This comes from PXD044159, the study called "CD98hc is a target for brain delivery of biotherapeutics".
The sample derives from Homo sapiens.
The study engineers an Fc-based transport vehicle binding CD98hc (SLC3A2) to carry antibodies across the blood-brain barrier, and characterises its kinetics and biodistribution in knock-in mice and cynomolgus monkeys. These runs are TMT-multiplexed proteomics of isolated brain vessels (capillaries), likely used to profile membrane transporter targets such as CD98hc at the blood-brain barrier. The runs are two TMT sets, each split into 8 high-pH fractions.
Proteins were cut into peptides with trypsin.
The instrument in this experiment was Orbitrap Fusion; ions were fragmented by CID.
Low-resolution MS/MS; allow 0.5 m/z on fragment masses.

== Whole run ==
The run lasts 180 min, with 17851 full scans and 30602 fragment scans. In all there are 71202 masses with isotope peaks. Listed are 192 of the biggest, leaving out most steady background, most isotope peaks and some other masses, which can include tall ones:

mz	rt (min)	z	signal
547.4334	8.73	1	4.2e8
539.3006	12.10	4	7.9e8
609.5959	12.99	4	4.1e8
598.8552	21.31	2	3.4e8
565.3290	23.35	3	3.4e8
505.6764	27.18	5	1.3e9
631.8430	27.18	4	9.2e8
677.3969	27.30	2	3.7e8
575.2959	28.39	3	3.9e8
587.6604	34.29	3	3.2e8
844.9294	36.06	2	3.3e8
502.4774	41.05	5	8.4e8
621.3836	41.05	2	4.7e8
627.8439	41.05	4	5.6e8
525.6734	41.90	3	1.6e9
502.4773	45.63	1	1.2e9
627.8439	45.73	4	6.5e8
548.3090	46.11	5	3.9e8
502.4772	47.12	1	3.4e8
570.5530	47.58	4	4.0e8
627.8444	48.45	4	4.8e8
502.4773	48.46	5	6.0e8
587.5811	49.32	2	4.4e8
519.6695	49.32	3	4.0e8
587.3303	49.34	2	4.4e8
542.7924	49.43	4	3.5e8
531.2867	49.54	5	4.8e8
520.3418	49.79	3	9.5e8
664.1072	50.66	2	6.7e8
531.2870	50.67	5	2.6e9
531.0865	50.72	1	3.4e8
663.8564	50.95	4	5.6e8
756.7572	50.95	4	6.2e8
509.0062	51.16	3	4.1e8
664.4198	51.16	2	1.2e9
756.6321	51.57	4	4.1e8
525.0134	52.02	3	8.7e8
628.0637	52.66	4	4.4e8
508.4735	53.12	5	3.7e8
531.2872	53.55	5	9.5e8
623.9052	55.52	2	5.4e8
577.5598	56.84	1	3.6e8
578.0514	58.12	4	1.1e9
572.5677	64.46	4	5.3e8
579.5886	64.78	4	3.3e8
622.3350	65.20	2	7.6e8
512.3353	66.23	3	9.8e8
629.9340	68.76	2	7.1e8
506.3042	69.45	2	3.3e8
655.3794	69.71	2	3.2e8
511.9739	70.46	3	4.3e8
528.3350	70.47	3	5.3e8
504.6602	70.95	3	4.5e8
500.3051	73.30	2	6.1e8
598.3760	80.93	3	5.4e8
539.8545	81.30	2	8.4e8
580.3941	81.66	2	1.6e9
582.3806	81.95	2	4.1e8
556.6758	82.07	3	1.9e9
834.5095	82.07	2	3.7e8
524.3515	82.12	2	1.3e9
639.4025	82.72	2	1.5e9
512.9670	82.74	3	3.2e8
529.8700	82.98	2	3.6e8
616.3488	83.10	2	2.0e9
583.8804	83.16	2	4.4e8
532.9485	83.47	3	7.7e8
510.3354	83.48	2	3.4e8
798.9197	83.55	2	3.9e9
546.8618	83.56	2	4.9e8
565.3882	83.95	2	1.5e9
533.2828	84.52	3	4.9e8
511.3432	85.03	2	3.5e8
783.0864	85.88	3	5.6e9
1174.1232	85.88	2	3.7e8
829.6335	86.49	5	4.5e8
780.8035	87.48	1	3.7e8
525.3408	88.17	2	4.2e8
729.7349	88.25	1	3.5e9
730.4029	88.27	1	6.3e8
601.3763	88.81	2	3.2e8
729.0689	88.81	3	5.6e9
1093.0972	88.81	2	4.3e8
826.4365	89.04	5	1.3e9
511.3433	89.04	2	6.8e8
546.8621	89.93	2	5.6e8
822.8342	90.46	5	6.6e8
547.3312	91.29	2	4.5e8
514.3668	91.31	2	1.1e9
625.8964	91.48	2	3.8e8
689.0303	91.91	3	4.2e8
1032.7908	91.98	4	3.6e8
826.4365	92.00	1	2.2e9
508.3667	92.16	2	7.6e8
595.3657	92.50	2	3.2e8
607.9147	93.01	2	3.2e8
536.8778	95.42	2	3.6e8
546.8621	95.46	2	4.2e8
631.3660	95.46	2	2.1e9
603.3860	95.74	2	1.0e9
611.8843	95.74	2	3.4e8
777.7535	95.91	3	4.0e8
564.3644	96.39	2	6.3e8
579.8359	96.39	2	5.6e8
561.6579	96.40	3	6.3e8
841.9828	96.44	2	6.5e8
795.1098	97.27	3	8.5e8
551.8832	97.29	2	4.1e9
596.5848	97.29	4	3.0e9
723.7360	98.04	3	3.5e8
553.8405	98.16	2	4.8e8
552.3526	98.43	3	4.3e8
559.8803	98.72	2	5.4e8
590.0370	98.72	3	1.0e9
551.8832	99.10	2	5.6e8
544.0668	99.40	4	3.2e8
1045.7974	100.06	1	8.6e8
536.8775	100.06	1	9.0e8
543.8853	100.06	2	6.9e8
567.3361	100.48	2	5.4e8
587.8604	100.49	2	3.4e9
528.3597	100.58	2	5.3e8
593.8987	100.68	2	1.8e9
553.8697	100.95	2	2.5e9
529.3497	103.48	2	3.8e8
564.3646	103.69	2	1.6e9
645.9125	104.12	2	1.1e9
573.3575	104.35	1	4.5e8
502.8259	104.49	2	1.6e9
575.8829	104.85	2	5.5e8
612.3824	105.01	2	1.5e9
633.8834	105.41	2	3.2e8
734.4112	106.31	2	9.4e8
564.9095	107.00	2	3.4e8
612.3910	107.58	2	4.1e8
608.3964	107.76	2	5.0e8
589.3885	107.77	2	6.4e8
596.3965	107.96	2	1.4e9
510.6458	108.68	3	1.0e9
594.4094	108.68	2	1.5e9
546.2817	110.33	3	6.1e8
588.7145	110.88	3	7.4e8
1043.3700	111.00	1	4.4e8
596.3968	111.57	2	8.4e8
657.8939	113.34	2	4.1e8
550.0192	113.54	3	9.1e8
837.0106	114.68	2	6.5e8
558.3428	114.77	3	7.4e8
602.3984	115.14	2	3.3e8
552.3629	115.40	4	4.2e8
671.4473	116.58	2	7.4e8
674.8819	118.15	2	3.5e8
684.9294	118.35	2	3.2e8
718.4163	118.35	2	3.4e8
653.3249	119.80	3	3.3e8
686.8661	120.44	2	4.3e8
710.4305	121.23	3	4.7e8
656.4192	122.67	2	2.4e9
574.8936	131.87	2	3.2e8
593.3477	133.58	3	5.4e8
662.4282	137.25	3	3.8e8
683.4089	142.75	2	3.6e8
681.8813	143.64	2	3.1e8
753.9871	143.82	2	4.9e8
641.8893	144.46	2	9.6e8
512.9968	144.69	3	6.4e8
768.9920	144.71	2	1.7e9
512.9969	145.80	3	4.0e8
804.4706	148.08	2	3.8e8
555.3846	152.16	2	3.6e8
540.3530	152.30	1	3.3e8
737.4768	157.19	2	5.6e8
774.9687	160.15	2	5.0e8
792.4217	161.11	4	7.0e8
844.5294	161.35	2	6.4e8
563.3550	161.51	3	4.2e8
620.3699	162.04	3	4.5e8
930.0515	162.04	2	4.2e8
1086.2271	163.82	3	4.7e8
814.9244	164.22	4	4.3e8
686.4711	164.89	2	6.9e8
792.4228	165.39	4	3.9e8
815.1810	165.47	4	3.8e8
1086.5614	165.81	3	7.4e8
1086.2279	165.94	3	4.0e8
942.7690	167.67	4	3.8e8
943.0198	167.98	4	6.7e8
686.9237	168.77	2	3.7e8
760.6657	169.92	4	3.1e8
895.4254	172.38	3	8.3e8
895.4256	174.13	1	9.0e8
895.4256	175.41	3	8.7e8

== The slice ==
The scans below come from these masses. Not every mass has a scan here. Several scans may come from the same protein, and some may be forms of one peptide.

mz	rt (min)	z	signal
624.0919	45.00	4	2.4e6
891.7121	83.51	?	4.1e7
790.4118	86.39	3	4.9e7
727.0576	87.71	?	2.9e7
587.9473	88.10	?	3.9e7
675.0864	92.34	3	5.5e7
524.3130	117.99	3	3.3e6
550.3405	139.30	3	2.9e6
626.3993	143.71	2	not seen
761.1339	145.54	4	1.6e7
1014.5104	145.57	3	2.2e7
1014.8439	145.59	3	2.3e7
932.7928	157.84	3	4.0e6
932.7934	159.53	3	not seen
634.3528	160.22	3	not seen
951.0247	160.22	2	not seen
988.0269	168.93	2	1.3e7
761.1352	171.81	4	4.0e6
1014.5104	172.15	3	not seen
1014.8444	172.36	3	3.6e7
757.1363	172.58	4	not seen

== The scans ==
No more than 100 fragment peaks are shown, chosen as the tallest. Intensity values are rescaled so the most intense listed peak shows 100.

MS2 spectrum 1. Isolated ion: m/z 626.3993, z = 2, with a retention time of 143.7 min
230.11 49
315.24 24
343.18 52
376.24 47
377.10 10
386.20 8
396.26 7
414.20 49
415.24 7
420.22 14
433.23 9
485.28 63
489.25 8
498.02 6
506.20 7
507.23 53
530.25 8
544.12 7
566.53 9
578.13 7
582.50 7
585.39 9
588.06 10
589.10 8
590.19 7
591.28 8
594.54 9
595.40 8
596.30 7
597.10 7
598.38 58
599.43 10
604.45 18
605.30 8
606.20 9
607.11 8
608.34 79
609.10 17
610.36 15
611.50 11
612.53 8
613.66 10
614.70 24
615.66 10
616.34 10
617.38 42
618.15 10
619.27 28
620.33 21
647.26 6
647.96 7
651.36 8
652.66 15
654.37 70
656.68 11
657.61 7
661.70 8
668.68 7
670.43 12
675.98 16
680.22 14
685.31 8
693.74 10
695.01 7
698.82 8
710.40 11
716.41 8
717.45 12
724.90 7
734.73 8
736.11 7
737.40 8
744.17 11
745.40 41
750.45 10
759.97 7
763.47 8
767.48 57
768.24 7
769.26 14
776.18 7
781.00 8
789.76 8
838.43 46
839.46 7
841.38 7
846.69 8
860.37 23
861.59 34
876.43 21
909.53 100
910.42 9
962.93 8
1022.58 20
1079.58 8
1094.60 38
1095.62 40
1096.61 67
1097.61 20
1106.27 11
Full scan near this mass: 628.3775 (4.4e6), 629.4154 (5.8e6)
Top candidate: [TMT6plex]-IAALFMK[TMT6plex] (confidence 0.99)
Protein: Small G protein signaling modulator 1 (SGSM1, Q2NKQ1)
Assigned peaks: 315.24 a1 | 343.18 b1 | 376.24 y1 | 377.10 y1+i | 386.20 a2 | 396.26 b2-H2O | 414.20 b2 | 415.24 b2+i | 485.28 b3 | 489.25 y2-H2O | 507.23 y2 | 598.38 b4 | 599.43 b4+i | 617.38 precursor-H2O(2+) | 654.37 y3 | 717.45 a5 | 745.40 b5 | 767.48 y4 | 838.43 y5 | 839.46 y5+i | 876.43 b6 | 909.53 y6 | 910.42 y6+i

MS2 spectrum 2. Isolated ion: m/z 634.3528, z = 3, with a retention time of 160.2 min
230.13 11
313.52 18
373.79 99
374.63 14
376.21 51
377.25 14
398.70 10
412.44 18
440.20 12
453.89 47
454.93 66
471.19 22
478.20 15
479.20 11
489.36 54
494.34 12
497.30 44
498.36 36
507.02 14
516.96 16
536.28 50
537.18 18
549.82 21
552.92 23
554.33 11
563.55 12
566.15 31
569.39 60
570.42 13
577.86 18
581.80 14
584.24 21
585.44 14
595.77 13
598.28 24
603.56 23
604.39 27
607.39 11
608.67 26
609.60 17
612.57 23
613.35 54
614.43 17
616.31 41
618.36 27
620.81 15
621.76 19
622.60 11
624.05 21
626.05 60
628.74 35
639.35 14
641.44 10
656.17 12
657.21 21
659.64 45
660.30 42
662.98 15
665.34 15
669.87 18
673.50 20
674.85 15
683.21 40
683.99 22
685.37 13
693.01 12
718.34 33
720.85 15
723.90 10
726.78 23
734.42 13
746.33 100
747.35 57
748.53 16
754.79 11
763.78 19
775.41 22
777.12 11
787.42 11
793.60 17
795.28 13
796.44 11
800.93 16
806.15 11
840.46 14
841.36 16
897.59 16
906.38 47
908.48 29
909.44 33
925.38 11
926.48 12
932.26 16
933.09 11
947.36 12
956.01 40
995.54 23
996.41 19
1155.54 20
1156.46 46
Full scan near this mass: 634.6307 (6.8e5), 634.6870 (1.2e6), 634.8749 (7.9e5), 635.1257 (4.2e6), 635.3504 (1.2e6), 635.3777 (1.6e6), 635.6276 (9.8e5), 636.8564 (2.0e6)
Top candidate: [TMT6plex]-ITFGFISC[Carbamidomethyl]PIC[Carbamidomethyl]K[TMT6plex] (confidence 0.99)
Protein: E3 ubiquitin-protein ligase MYCBP2 (MYCBP2, O75592)
Assigned peaks: 373.79 y4(2+) | 376.21 y1 | 377.25 y1+i | 453.89 y5(2+) | 454.93 b6(2+) | 489.36 b7-H2O(2+) | 497.30 y6(2+) | 536.28 y2 | 537.18 y2+i | 569.39 b8-H2O(2+) | 683.21 b10(2+) | 746.33 y4 | 747.35 y4+i | 906.38 y5 | 908.48 b6 | 995.54 b7 | 1155.54 b8

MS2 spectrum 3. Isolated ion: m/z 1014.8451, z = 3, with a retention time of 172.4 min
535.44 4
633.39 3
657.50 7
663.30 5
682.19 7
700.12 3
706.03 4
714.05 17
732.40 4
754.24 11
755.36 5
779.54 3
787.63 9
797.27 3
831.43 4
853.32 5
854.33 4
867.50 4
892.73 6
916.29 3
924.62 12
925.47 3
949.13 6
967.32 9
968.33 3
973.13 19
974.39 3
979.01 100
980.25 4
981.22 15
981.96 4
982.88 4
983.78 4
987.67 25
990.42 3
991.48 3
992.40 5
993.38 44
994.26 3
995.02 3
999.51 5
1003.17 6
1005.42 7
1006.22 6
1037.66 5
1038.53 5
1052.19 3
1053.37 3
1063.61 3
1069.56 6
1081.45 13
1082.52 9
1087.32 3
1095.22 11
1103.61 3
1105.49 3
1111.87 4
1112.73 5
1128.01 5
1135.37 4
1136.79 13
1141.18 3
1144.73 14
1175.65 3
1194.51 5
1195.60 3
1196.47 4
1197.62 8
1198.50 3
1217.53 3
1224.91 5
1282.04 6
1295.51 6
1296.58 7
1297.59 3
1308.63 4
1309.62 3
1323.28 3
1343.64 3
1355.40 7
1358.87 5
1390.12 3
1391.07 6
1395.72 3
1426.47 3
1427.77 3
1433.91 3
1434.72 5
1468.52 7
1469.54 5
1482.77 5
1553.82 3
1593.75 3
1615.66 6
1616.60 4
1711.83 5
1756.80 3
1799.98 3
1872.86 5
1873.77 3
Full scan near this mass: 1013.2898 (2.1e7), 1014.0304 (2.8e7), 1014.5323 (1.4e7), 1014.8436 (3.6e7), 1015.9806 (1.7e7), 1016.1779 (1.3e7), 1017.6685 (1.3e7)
Top candidate: [TMT6plex]-K[TMT6plex]FSTM[Oxidation]PFLFC[Carbamidomethyl]NINNVC[Carbamidomethyl]NFASR as its M+1 isotope (confidence 0.35); [TMT6plex]-K[TMT6plex]FSTM[Oxidation]PFLFC[Carbamidomethyl]N[Deamidated]INNVC[Carbamidomethyl]NFASR (confidence 0.20); [TMT6plex]-K[TMT6plex]FSTM[Oxidation]PFLFC[Carbamidomethyl]NIN[Deamidated]NVC[Carbamidomethyl]NFASR (confidence 0.20); [TMT6plex]-K[TMT6plex]FSTM[Oxidation]PFLFC[Carbamidomethyl]NINNVC[Carbamidomethyl]N[Deamidated]FASR (confidence 0.10)
Protein: Collagen alpha-1(IV) chain (COL4A1, P02462)
Assigned peaks (top candidate): 714.05 b8(2+) | 754.24 y6 | 755.36 y6+i | 787.63 b9(2+) | 853.32 y7 | 867.50 b10(2+) | 924.62 b11(2+) | 967.32 y8 | 968.33 y8+i | 981.22 b12(2+) | 1069.56 b5 | 1081.45 y9 | 1082.52 y9+i | 1095.22 b14(2+) | 1144.73 b15(2+) | 1194.51 y10 | 1195.60 y10+i | 1308.63 y11 | 1309.62 y11+i | 1468.52 y12 | 1469.54 y12+i | 1615.66 y13 | 1616.60 y13+i

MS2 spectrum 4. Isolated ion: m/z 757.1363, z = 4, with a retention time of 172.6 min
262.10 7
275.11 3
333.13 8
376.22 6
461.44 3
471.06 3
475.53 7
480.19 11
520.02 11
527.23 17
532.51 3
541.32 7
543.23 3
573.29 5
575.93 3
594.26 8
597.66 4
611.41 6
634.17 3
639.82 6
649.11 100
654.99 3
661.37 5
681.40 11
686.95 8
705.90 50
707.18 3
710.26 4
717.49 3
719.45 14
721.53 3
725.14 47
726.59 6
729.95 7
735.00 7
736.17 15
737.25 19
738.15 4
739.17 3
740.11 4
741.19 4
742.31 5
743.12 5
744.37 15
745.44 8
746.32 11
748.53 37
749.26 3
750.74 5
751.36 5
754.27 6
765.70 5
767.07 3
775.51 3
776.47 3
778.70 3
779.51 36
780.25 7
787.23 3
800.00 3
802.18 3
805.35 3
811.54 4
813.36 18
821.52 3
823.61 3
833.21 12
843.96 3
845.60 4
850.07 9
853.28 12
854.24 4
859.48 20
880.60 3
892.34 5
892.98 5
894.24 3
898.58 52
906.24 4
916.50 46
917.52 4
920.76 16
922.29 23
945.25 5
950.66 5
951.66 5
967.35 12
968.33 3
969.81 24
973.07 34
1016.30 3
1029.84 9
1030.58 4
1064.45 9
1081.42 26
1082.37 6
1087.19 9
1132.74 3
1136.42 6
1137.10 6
Top candidate: [TMT6plex]-K[TMT6plex]FSTMPFLFC[Carbamidomethyl]NINNVC[Carbamidomethyl]NFASR (confidence 0.99)
Protein: Collagen alpha-1(IV) chain (COL4A1, P02462)
Assigned peaks: 262.10 y2 | 333.13 y3 | 480.19 y4 | 527.23 b5(2+) | 594.26 y5 | 705.90 b8(2+) | 736.17 y6-H2O | 737.25 y6-NH3 | 738.15 y6-NH3+i | 754.27 y6 | 779.51 b9(2+) | 821.52 b3 | 853.28 y7 | 854.24 y7+i | 859.48 b10(2+) | 916.50 b11(2+) | 967.35 y8 | 968.33 y8+i | 973.07 b12(2+) | 1029.84 b13(2+) | 1064.45 y9-NH3 | 1081.42 y9 | 1082.37 y9+i | 1087.19 b14(2+)

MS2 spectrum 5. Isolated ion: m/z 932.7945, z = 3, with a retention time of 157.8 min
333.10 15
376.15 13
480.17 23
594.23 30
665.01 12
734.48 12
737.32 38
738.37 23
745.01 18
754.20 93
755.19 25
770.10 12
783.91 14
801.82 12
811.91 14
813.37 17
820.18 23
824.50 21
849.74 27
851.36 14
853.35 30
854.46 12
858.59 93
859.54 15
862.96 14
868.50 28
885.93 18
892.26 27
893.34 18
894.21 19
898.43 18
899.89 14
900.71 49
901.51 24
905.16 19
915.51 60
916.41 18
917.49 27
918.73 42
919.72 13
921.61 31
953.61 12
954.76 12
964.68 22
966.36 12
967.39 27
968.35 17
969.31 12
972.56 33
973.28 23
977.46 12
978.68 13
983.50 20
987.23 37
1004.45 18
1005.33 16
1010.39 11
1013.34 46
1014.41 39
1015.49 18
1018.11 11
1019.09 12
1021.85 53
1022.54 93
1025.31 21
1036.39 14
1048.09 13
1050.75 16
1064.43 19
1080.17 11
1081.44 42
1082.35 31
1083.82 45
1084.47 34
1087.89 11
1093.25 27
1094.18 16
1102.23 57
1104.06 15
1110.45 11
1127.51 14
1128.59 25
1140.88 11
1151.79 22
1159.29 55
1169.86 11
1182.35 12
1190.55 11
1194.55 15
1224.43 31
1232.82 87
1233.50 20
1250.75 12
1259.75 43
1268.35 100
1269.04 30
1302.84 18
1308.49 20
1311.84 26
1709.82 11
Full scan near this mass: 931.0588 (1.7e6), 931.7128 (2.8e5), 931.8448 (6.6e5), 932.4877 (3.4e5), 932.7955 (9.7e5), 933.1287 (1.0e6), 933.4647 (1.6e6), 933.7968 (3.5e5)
Against scan 4, this peptide measures about 229.15 Da lighter. Recurring here: scan 4's y3, y4, y5, y6, y7, y8 and y9. Shifted by that mass, divided by the ion's charge: scan 4's b9(2+) to 665.01, b10(2+) to 745.01, b11(2+) to 801.82, b12(2+) to 858.59, b13(2+) to 915.51.
Top candidate: K[TMT6plex]FSTMPFLFC[Carbamidomethyl]NINNVC[Carbamidomethyl]NFASR (confidence 0.99)
Protein: Collagen alpha-1(IV) chain (COL4A1, P02462)
Assigned peaks: 333.10 y3 | 480.17 y4 | 594.23 y5 | 665.01 b9(2+) | 745.01 b10(2+) | 754.20 y6 | 755.19 y6+i | 801.82 b11(2+) | 824.50 b5 | 853.35 y7 | 854.46 y7+i | 858.59 b12(2+) | 915.51 b13(2+) | 921.61 b6 | 967.39 y8 | 968.35 y8+i | 972.56 b14(2+) | 987.23 y16(2+) | 1021.85 b15(2+) | 1064.43 y9-NH3 | 1081.44 y9 | 1082.35 y9+i | 1102.23 b16(2+) | 1159.29 b17(2+) | 1194.55 y10 | 1232.82 b18(2+) | 1268.35 b19(2+) | 1308.49 y11 | 1311.84 b20(2+)

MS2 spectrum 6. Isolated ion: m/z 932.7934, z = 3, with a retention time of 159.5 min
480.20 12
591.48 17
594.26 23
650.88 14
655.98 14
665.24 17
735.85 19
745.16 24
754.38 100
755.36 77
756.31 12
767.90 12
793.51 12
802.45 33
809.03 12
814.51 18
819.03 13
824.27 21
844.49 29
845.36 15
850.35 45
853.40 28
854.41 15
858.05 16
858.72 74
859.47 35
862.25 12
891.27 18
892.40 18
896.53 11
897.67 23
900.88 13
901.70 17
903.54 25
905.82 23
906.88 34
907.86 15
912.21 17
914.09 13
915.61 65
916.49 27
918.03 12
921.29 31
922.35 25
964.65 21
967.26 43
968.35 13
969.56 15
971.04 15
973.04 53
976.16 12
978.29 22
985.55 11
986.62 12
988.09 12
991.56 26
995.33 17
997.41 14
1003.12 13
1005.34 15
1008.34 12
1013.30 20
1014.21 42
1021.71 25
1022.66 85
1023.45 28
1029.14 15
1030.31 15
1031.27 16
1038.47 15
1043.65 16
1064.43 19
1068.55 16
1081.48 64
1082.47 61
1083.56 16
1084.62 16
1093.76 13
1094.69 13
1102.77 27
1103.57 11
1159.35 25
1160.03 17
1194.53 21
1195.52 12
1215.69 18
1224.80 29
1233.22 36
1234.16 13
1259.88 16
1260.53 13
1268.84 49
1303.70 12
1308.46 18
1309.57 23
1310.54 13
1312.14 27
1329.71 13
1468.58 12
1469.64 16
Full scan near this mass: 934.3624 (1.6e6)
Same precursor as scan 5, but 2 min later. Shared peaks include that scan's y4, y5, y6, y7, y8, y9, y10 and y11.
Top candidate: K[TMT6plex]FSTMPFLFC[Carbamidomethyl]NINNVC[Carbamidomethyl]NFASR (confidence 0.98)
Protein: Collagen alpha-1(IV) chain (COL4A1, P02462)
Assigned peaks: 480.20 y4 | 591.48 b8(2+) | 594.26 y5 | 745.16 b10(2+) | 754.38 y6 | 853.40 y7 | 854.41 y7+i | 858.72 b12(2+) | 903.54 b6-H2O | 915.61 b13(2+) | 921.29 b6 | 967.26 y8 | 968.35 y8+i | 1068.55 b7 | 1081.48 y9 | 1159.35 b17(2+) | 1194.53 y10 | 1195.52 y10+i | 1308.46 y11 | 1468.58 y12

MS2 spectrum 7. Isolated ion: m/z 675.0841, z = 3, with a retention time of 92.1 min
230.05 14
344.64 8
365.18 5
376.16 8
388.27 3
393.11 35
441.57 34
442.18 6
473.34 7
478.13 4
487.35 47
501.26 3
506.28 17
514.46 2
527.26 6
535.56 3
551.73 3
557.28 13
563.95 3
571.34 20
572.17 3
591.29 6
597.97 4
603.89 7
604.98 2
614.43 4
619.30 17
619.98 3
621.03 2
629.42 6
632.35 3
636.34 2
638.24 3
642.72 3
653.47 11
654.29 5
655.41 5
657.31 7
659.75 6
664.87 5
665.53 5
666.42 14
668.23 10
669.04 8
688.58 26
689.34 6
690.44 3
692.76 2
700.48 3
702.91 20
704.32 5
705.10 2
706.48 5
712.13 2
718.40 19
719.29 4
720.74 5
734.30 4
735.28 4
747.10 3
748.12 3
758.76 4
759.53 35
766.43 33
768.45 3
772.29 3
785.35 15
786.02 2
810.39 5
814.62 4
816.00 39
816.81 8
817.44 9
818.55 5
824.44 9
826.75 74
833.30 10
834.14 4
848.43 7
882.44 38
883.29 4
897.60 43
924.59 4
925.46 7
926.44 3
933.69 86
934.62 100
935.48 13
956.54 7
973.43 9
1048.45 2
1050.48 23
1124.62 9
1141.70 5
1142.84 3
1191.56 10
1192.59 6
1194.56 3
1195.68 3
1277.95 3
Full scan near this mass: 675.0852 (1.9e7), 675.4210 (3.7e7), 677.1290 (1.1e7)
Top candidate: [TMT6plex]-YLIVVRPAPPPSQK[TMT6plex] (confidence 0.99)
Protein: Target of Nesh-SH3 (ABI3BP, Q7Z7G0)
Assigned peaks: 365.18 a1 | 376.16 y1 | 393.11 b1 | 441.57 y6(2+) | 487.35 b6(2+) | 506.28 b2 | 571.34 b8(2+) | 603.89 y9(2+) | 619.30 b3 | 653.47 y10(2+) | 668.23 b10(2+) | 702.91 y11(2+) | 718.40 b4 | 719.29 b4+i | 759.53 y12(2+) | 785.35 y5 | 816.00 y13(2+) | 817.44 b5 | 818.55 b5+i | 824.44 b13(2+) | 882.44 y6 | 883.29 y6+i | 956.54 b6-NH3 | 973.43 b6 | 1050.48 y8 | 1124.62 b8-NH3 | 1141.70 b8 | 1142.84 b8+i

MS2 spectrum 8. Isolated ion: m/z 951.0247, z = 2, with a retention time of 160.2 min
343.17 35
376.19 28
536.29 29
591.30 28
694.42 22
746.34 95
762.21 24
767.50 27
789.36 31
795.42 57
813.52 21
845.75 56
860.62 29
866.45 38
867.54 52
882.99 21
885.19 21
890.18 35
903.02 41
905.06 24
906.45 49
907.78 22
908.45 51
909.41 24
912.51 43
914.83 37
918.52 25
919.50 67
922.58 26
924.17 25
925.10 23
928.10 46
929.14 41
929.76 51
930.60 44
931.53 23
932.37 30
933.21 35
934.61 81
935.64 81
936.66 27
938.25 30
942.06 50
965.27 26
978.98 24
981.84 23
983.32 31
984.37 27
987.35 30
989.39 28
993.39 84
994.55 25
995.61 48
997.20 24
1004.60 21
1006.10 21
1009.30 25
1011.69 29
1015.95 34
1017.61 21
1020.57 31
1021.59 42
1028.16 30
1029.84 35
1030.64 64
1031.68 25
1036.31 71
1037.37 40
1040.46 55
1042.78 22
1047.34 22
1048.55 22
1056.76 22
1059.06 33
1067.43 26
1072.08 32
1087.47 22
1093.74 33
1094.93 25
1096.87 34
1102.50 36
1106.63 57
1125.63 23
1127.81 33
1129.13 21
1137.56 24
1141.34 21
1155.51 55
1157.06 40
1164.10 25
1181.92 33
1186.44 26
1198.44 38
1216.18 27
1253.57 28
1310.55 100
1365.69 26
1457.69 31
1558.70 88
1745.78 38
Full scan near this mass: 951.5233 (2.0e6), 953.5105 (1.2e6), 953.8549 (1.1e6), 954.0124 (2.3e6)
The same neutral mass as scan 2, in a different charge state and at about the same time. Shared peaks include scan 2's b6, b7, b8, y1, y2, y4 and y5.
Top candidate: [TMT6plex]-ITFGFISC[Carbamidomethyl]PIC[Carbamidomethyl]K[TMT6plex] (confidence 0.99)
Protein: E3 ubiquitin-protein ligase MYCBP2 (MYCBP2, O75592)
Assigned peaks: 343.17 b1 | 376.19 y1 | 536.29 y2 | 591.30 b3 | 746.34 y4 | 795.42 b5 | 906.45 y5 | 908.45 b6 | 909.41 b6+i | 942.06 precursor-H2O(2+) | 993.39 y6 | 994.55 y6+i | 995.61 b7 | 1106.63 y7 | 1137.56 b8-H2O | 1155.51 b8 | 1253.57 y8 | 1310.55 y9 | 1365.69 b10 | 1457.69 y10 | 1558.70 y11

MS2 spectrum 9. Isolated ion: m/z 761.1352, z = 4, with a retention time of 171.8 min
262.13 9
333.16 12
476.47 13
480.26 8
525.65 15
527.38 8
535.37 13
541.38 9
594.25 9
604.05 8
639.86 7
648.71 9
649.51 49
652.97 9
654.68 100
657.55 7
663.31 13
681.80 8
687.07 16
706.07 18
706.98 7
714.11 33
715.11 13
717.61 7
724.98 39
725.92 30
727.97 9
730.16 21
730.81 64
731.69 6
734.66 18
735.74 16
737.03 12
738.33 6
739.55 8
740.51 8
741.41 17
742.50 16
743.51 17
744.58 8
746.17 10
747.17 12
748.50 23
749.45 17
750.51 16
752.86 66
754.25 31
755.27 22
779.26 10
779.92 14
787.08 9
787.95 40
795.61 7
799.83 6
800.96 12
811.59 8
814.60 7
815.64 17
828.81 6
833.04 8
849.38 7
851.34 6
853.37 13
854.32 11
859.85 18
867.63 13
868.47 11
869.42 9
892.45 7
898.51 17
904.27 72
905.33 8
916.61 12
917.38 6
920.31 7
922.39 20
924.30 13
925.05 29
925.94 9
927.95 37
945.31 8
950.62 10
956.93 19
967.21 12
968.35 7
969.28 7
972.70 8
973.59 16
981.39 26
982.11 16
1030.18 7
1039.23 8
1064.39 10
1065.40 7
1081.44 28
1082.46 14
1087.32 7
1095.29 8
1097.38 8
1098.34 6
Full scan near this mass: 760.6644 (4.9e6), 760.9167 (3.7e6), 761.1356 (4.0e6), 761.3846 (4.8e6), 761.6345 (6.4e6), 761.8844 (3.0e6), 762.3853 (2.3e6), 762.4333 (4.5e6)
Compared with scan 4, this peptide measures about 16.00 Da heavier. Shared peaks include that scan's y2, y3, y4, y5, y6, y7, y8 and y9. Shifted by that mass, divided by the ion's charge: that scan's b5(2+) to 535.37, b8(2+) to 714.11, b10(2+) to 867.63, b14(2+) to 1095.29.
Top candidate: [TMT6plex]-K[TMT6plex]FSTM[Oxidation]PFLFC[Carbamidomethyl]NINNVC[Carbamidomethyl]NFASR (confidence 0.99)
Protein: Collagen alpha-1(IV) chain (COL4A1, P02462)
Assigned peaks: 262.13 y2 | 333.16 y3 | 480.26 y4 | 535.37 b5(2+) | 541.38 y9(2+) | 594.25 y5 | 654.68 y11(2+) | 657.55 b7(2+) | 714.11 b8(2+) | 754.25 y6 | 853.37 y7 | 867.63 b10(2+) | 922.39 b4 | 967.21 y8 | 968.35 y8+i | 1064.39 y9-NH3 | 1065.40 y9-NH3+i | 1081.44 y9 | 1082.46 y9+i | 1095.29 b14(2+)

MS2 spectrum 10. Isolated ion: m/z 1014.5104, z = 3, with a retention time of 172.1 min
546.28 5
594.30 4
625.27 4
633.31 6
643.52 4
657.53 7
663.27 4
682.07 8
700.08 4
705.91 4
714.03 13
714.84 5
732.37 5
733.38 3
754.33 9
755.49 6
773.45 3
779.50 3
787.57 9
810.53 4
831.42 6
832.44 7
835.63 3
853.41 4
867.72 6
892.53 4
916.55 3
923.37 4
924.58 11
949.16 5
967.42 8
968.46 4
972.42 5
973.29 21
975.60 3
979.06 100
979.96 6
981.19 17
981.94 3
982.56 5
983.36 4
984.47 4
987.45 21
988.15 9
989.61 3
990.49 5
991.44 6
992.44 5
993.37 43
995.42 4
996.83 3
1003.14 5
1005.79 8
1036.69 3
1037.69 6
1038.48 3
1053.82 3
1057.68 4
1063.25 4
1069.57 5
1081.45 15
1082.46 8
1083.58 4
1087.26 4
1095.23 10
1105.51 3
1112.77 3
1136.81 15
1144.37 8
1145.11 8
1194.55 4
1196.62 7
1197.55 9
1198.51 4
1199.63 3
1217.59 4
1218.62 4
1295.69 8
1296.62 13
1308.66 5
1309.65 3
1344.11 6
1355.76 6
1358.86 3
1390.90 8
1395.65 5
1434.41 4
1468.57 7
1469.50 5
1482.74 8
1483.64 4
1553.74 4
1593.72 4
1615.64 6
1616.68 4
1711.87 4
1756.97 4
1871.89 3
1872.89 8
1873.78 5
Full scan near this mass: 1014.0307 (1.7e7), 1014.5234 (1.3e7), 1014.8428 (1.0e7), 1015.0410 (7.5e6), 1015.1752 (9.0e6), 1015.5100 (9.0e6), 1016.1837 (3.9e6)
Same neutral mass as scan 9, in a different charge state and at about the same time. Recurring here: that scan's b8(2+), b14(2+), y5, y6, y7, y8 and y9.
Top candidate: [TMT6plex]-K[TMT6plex]FSTM[Oxidation]PFLFC[Carbamidomethyl]NINNVC[Carbamidomethyl]NFASR (confidence 0.99)
Protein: Collagen alpha-1(IV) chain (COL4A1, P02462)
Assigned peaks: 594.30 y5 | 714.03 b8(2+) | 754.33 y6 | 787.57 b9(2+) | 853.41 y7 | 924.58 b11(2+) | 967.42 y8 | 968.46 y8+i | 981.19 b12(2+) | 987.45 y16(2+) | 1069.57 b5 | 1081.45 y9 | 1082.46 y9+i | 1095.23 b14(2+) | 1144.37 b15(2+) | 1194.55 y10 | 1295.69 b7-H2O | 1296.62 b7-NH3 | 1308.66 y11 | 1309.65 y11+i | 1390.90 b19(2+) | 1468.57 y12 | 1469.50 y12+i | 1615.64 y13 | 1616.68 y13+i

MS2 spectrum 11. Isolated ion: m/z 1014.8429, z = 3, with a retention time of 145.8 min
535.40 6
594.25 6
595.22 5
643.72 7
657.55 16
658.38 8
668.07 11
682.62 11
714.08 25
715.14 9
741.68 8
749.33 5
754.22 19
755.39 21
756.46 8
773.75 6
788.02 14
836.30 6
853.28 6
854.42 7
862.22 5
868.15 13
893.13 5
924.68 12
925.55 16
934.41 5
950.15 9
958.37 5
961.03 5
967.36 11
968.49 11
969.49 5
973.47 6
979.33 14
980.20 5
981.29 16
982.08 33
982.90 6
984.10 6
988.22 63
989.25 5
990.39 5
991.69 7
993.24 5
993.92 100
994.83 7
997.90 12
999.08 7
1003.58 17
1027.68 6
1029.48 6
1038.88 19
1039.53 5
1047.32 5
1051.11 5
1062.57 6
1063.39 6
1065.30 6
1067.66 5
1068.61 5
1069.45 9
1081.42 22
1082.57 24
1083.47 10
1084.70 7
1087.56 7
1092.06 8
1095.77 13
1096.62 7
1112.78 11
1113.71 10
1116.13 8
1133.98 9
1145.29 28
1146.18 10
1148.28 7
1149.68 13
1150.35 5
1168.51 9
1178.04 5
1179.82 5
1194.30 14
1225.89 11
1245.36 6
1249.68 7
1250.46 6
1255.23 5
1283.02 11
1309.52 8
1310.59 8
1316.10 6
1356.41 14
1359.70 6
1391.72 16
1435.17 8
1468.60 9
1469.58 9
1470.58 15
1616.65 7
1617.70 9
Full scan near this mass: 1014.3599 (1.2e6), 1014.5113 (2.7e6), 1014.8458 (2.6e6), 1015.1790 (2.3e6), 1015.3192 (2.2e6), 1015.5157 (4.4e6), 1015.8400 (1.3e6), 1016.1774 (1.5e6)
Against scan 9, the neutral mass is about 1.00 Da heavier. Recurring here: that scan's b7(2+), b8(2+), b14(2+), y5, y6, y7, y8 and y9.
Top candidate: [TMT6plex]-K[TMT6plex]FSTM[Oxidation]PFLFC[Carbamidomethyl]N[Deamidated]INNVC[Carbamidomethyl]NFASR (confidence 0.70); [TMT6plex]-K[TMT6plex]FSTM[Oxidation]PFLFC[Carbamidomethyl]NIN[Deamidated]NVC[Carbamidomethyl]NFASR (confidence 0.10)
Protein: Collagen alpha-1(IV) chain (COL4A1, P02462), if the peptide is right
Assigned peaks (top candidate): 594.25 y5 | 657.55 b7(2+) | 714.08 b8(2+) | 754.22 y6 | 836.30 y7-NH3 | 853.28 y7 | 967.36 y8 | 981.29 b12(2+) | 1038.88 b13(2+) | 1063.39 y9-H2O | 1069.45 b5 | 1081.42 y9 | 1095.77 b14(2+) | 1145.29 b15(2+) | 1194.30 y10 | 1309.52 y11 | 1310.59 y11+i | 1469.58 y12 | 1616.65 y13

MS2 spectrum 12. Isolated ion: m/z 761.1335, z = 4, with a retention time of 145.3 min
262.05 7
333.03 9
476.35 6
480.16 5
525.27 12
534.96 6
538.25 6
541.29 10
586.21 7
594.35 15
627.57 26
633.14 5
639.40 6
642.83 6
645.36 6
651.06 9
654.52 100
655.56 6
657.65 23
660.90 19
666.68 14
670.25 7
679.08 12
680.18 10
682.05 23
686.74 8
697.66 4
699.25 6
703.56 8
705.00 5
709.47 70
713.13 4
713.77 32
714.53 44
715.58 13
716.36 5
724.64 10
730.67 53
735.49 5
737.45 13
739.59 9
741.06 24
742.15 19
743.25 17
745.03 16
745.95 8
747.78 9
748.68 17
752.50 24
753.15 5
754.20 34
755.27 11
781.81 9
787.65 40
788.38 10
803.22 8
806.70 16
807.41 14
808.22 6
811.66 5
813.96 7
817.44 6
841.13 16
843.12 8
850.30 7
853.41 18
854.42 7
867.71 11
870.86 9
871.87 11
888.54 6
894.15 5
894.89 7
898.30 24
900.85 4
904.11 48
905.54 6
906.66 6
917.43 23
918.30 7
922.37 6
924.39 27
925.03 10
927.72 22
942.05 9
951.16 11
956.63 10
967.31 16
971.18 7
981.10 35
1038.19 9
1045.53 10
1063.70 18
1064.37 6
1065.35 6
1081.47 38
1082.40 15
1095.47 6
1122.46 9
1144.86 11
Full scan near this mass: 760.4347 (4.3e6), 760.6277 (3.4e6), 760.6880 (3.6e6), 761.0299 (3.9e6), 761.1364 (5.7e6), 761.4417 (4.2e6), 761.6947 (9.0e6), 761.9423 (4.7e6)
Same neutral mass as scan 10, at another charge, but 27 min earlier. Recurring here: that scan's b11(2+), b12(2+), b15(2+), y5, y6, y7, y8 and y9.
Top candidate: [TMT6plex]-K[TMT6plex]FSTM[Oxidation]PFLFC[Carbamidomethyl]NINNVC[Carbamidomethyl]NFASR (confidence 0.99)
Protein: Collagen alpha-1(IV) chain (COL4A1, P02462)
Assigned peaks: 262.05 y2 | 333.03 y3 | 480.16 y4 | 541.29 y9(2+) | 594.35 y5 | 654.52 y11(2+) | 657.65 b7(2+) | 713.77 b8(2+) | 754.20 y6 | 755.27 y6+i | 787.65 b9(2+) | 853.41 y7 | 854.42 y7+i | 867.71 b10(2+) | 905.54 b4-NH3 | 924.39 b11(2+) | 967.31 y8 | 981.10 b12(2+) | 1038.19 b13(2+) | 1081.47 y9 | 1082.40 y9+i | 1144.86 b15(2+)

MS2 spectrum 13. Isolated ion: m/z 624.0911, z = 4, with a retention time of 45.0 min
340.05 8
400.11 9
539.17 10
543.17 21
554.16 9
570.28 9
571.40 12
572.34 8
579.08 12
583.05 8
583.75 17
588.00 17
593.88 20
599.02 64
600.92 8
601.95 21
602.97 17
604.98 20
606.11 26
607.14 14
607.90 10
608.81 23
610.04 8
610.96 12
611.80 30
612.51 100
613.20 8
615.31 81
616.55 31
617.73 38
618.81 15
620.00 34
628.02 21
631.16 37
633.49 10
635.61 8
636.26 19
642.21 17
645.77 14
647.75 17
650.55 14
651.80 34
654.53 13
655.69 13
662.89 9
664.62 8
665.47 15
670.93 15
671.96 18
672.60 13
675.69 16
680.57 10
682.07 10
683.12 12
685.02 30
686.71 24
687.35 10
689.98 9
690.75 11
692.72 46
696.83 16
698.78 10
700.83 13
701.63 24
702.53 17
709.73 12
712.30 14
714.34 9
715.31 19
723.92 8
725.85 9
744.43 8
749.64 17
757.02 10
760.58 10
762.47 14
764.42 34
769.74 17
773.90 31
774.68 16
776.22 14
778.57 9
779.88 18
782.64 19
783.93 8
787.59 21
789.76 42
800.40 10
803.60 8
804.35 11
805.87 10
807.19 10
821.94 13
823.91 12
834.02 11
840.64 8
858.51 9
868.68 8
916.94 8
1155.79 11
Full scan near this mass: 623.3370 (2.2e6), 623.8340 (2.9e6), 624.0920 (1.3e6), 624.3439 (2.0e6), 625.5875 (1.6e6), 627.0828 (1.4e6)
Top candidate: [TMT6plex]-GEPGPPGLPGSVGSPGVPGIGPPGAR as its M+1 isotope (confidence 0.30)
Protein: Collagen alpha-1(IV) chain (COL4A1, P02462), if the peptide is right
Assigned peaks: 400.11 y4 | 554.16 y6 | 570.28 b4 | 600.92 y14-H2O(2+) | 764.42 b6 | 779.88 y18(2+)

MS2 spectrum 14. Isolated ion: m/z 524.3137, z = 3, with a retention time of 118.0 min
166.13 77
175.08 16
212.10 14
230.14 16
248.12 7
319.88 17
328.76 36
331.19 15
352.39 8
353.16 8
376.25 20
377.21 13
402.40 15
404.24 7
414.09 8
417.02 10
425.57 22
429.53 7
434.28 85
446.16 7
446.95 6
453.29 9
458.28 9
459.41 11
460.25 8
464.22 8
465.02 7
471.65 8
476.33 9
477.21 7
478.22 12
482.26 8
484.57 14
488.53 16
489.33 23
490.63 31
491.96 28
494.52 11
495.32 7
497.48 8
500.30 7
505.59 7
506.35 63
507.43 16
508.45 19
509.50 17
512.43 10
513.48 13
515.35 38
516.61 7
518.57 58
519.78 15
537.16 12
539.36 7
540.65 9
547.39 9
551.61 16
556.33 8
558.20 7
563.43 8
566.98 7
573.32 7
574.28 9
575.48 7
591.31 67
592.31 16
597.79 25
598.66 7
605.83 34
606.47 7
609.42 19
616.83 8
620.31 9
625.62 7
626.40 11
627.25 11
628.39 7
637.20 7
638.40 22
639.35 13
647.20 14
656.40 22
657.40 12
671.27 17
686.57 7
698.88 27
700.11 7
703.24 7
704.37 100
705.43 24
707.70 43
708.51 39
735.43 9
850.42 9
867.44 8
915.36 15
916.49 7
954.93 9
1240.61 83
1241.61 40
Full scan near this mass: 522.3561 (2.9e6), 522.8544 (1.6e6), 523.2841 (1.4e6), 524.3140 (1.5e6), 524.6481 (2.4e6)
Top candidate: [TMT6plex]-FTIIPNPLDRR (confidence 0.99)
Protein: Sarcoplasmic reticulum histidine-rich calcium-binding protein (HRC, P23327)
Assigned peaks: 166.13 y2(2+) | 175.08 y1 | 328.76 y5(2+) | 331.19 y2 | 434.28 y7(2+) | 446.16 y3 | 458.28 b6(2+) | 478.22 b2 | 490.63 y8(2+) | 518.57 precursor-H2O(3+) | 547.39 y9(2+) | 563.43 b8(2+) or a3 | 573.32 b3-H2O | 591.31 b3 | 592.31 b3+i | 597.79 y10(2+) | 656.40 y5 | 657.40 y5+i | 698.88 b10(2+) | 704.37 b4 | 705.43 b4+i | 867.44 y7 | 915.36 b6 | 916.49 b6+i | 1240.61 b9 | 1241.61 b9+i

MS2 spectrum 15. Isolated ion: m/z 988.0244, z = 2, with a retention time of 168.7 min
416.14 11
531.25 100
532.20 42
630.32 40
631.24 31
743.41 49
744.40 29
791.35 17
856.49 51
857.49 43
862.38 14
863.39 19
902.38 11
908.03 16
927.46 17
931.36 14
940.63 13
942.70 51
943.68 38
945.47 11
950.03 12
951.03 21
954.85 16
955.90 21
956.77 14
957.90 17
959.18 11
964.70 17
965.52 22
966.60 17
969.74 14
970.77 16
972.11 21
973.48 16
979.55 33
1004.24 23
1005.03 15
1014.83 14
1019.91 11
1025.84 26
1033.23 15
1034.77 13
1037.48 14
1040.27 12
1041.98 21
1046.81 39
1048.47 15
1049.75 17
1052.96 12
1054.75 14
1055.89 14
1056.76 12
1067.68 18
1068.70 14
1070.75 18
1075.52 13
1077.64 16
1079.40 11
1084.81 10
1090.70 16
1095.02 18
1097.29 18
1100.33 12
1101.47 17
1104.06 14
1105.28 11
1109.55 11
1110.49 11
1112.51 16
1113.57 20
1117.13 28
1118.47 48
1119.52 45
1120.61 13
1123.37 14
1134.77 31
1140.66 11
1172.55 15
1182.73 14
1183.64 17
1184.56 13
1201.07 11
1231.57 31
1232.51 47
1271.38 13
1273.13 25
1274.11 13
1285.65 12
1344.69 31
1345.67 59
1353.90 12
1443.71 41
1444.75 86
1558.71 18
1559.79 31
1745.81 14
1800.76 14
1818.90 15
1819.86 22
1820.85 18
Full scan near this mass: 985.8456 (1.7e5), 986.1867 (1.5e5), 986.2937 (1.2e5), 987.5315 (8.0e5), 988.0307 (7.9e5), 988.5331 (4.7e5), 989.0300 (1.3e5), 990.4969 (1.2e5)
Top candidate: [TMT6plex]-WDVLIQQATQC[Carbamidomethyl]LNR as its M+1 isotope (confidence 0.60); [TMT6plex]-WDVLIQQ[Deamidated]ATQC[Carbamidomethyl]LNR (confidence 0.15); [TMT6plex]-WDVLIQ[Deamidated]QATQC[Carbamidomethyl]LNR (confidence 0.10)
Protein: Heterogeneous nuclear ribonucleoprotein U-like protein 1 (HNRNPUL1, Q9BUJ2)
Assigned peaks (top candidate): 416.14 b1 | 531.25 b2 | 532.20 b2+i | 630.32 b3 | 743.41 b4 | 744.40 b4+i | 791.35 y6 | 856.49 b5 | 862.38 y7 | 973.48 y8-NH3 | 1101.47 y9-NH3 | 1112.51 b7 | 1118.47 y9 | 1183.64 b8 | 1184.56 b8+i | 1231.57 y10 | 1344.69 y11 | 1443.71 y12 | 1558.71 y13

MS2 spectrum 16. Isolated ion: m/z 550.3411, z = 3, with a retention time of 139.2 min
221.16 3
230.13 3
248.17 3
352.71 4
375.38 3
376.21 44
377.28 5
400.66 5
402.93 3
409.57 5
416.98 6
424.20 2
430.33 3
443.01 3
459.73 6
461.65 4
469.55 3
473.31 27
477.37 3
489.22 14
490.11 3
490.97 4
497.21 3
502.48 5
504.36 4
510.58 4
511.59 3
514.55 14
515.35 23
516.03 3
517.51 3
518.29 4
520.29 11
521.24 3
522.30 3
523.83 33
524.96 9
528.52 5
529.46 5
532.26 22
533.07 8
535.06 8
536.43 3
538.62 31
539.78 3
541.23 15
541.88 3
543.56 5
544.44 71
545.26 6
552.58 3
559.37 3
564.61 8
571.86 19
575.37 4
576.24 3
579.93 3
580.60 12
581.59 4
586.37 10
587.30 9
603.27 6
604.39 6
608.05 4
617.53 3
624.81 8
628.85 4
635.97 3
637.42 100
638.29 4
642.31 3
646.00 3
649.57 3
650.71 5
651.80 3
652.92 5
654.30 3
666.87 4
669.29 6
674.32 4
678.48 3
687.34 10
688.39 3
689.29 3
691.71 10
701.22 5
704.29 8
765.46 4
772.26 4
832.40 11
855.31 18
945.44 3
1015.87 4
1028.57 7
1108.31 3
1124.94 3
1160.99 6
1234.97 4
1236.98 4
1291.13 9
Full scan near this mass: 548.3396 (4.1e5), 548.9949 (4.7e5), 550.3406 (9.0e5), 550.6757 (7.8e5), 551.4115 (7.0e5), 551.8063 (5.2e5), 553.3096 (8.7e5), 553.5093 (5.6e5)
Top candidate: [TMT6plex]-SATIVMLTNLK[TMT6plex] (confidence 0.99)
Protein: Receptor-type tyrosine-protein phosphatase epsilon (PTPRE, P23469)
Assigned peaks: 376.21 y1 | 377.28 y1+i | 473.31 b7(2+) | 489.22 b3 or y2 | 523.83 b8(2+) | 544.44 precursor-H2O(3+) | 571.86 b9-H2O(2+) or y8-H2O(2+) | 580.60 b9(2+) or y8(2+) | 586.37 y3-NH3 | 603.27 y3 | 637.42 b10(2+) | 666.87 y10(2+) | 687.34 y4-NH3 | 688.39 y4-NH3+i | 704.29 y4 | 832.40 b6 | 945.44 b7 | 1028.57 b8-H2O

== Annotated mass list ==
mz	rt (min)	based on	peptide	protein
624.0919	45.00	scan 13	[TMT6plex]-GEPGPPGLPGSVGSPGVPGIGPPGAR as its M+1 isotope (only a guess)	COL4A1, if the peptide is right
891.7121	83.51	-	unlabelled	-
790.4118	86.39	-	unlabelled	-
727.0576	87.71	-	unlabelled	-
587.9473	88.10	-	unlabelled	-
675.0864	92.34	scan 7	[TMT6plex]-YLIVVRPAPPPSQK[TMT6plex]	ABI3BP
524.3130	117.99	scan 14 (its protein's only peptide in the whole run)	[TMT6plex]-FTIIPNPLDRR	HRC (rests on one peptide)
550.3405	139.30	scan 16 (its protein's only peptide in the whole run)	[TMT6plex]-SATIVMLTNLK[TMT6plex]	PTPRE (rests on one peptide)
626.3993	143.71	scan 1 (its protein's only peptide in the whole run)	[TMT6plex]-IAALFMK[TMT6plex]	SGSM1 (rests on one peptide)
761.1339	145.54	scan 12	[TMT6plex]-K[TMT6plex]FSTM[Oxidation]PFLFC[Carbamidomethyl]NINNVC[Carbamidomethyl]NFASR	COL4A1
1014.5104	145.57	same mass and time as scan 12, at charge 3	[TMT6plex]-K[TMT6plex]FSTM[Oxidation]PFLFC[Carbamidomethyl]NINNVC[Carbamidomethyl]NFASR	COL4A1
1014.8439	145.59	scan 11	[TMT6plex]-K[TMT6plex]FSTM[Oxidation]PFLFC[Carbamidomethyl]N[Deamidated]INNVC[Carbamidomethyl]NFASR (uncertain)	COL4A1, if the peptide is right
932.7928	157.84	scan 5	K[TMT6plex]FSTMPFLFC[Carbamidomethyl]NINNVC[Carbamidomethyl]NFASR	COL4A1
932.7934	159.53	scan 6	K[TMT6plex]FSTMPFLFC[Carbamidomethyl]NINNVC[Carbamidomethyl]NFASR	COL4A1
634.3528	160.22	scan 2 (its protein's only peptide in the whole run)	[TMT6plex]-ITFGFISC[Carbamidomethyl]PIC[Carbamidomethyl]K[TMT6plex]	MYCBP2 (rests on one peptide)
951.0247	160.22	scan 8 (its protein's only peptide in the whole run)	[TMT6plex]-ITFGFISC[Carbamidomethyl]PIC[Carbamidomethyl]K[TMT6plex]	MYCBP2 (rests on one peptide)
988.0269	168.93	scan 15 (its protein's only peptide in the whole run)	[TMT6plex]-WDVLIQQATQC[Carbamidomethyl]LNR as its M+1 isotope (modification uncertain)	HNRNPUL1 (rests on one peptide)
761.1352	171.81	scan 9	[TMT6plex]-K[TMT6plex]FSTM[Oxidation]PFLFC[Carbamidomethyl]NINNVC[Carbamidomethyl]NFASR	COL4A1
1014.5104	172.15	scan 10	[TMT6plex]-K[TMT6plex]FSTM[Oxidation]PFLFC[Carbamidomethyl]NINNVC[Carbamidomethyl]NFASR	COL4A1
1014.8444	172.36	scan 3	[TMT6plex]-K[TMT6plex]FSTM[Oxidation]PFLFC[Carbamidomethyl]NINNVC[Carbamidomethyl]NFASR as its M+1 isotope (modification uncertain)	COL4A1
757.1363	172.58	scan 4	[TMT6plex]-K[TMT6plex]FSTMPFLFC[Carbamidomethyl]NINNVC[Carbamidomethyl]NFASR	COL4A1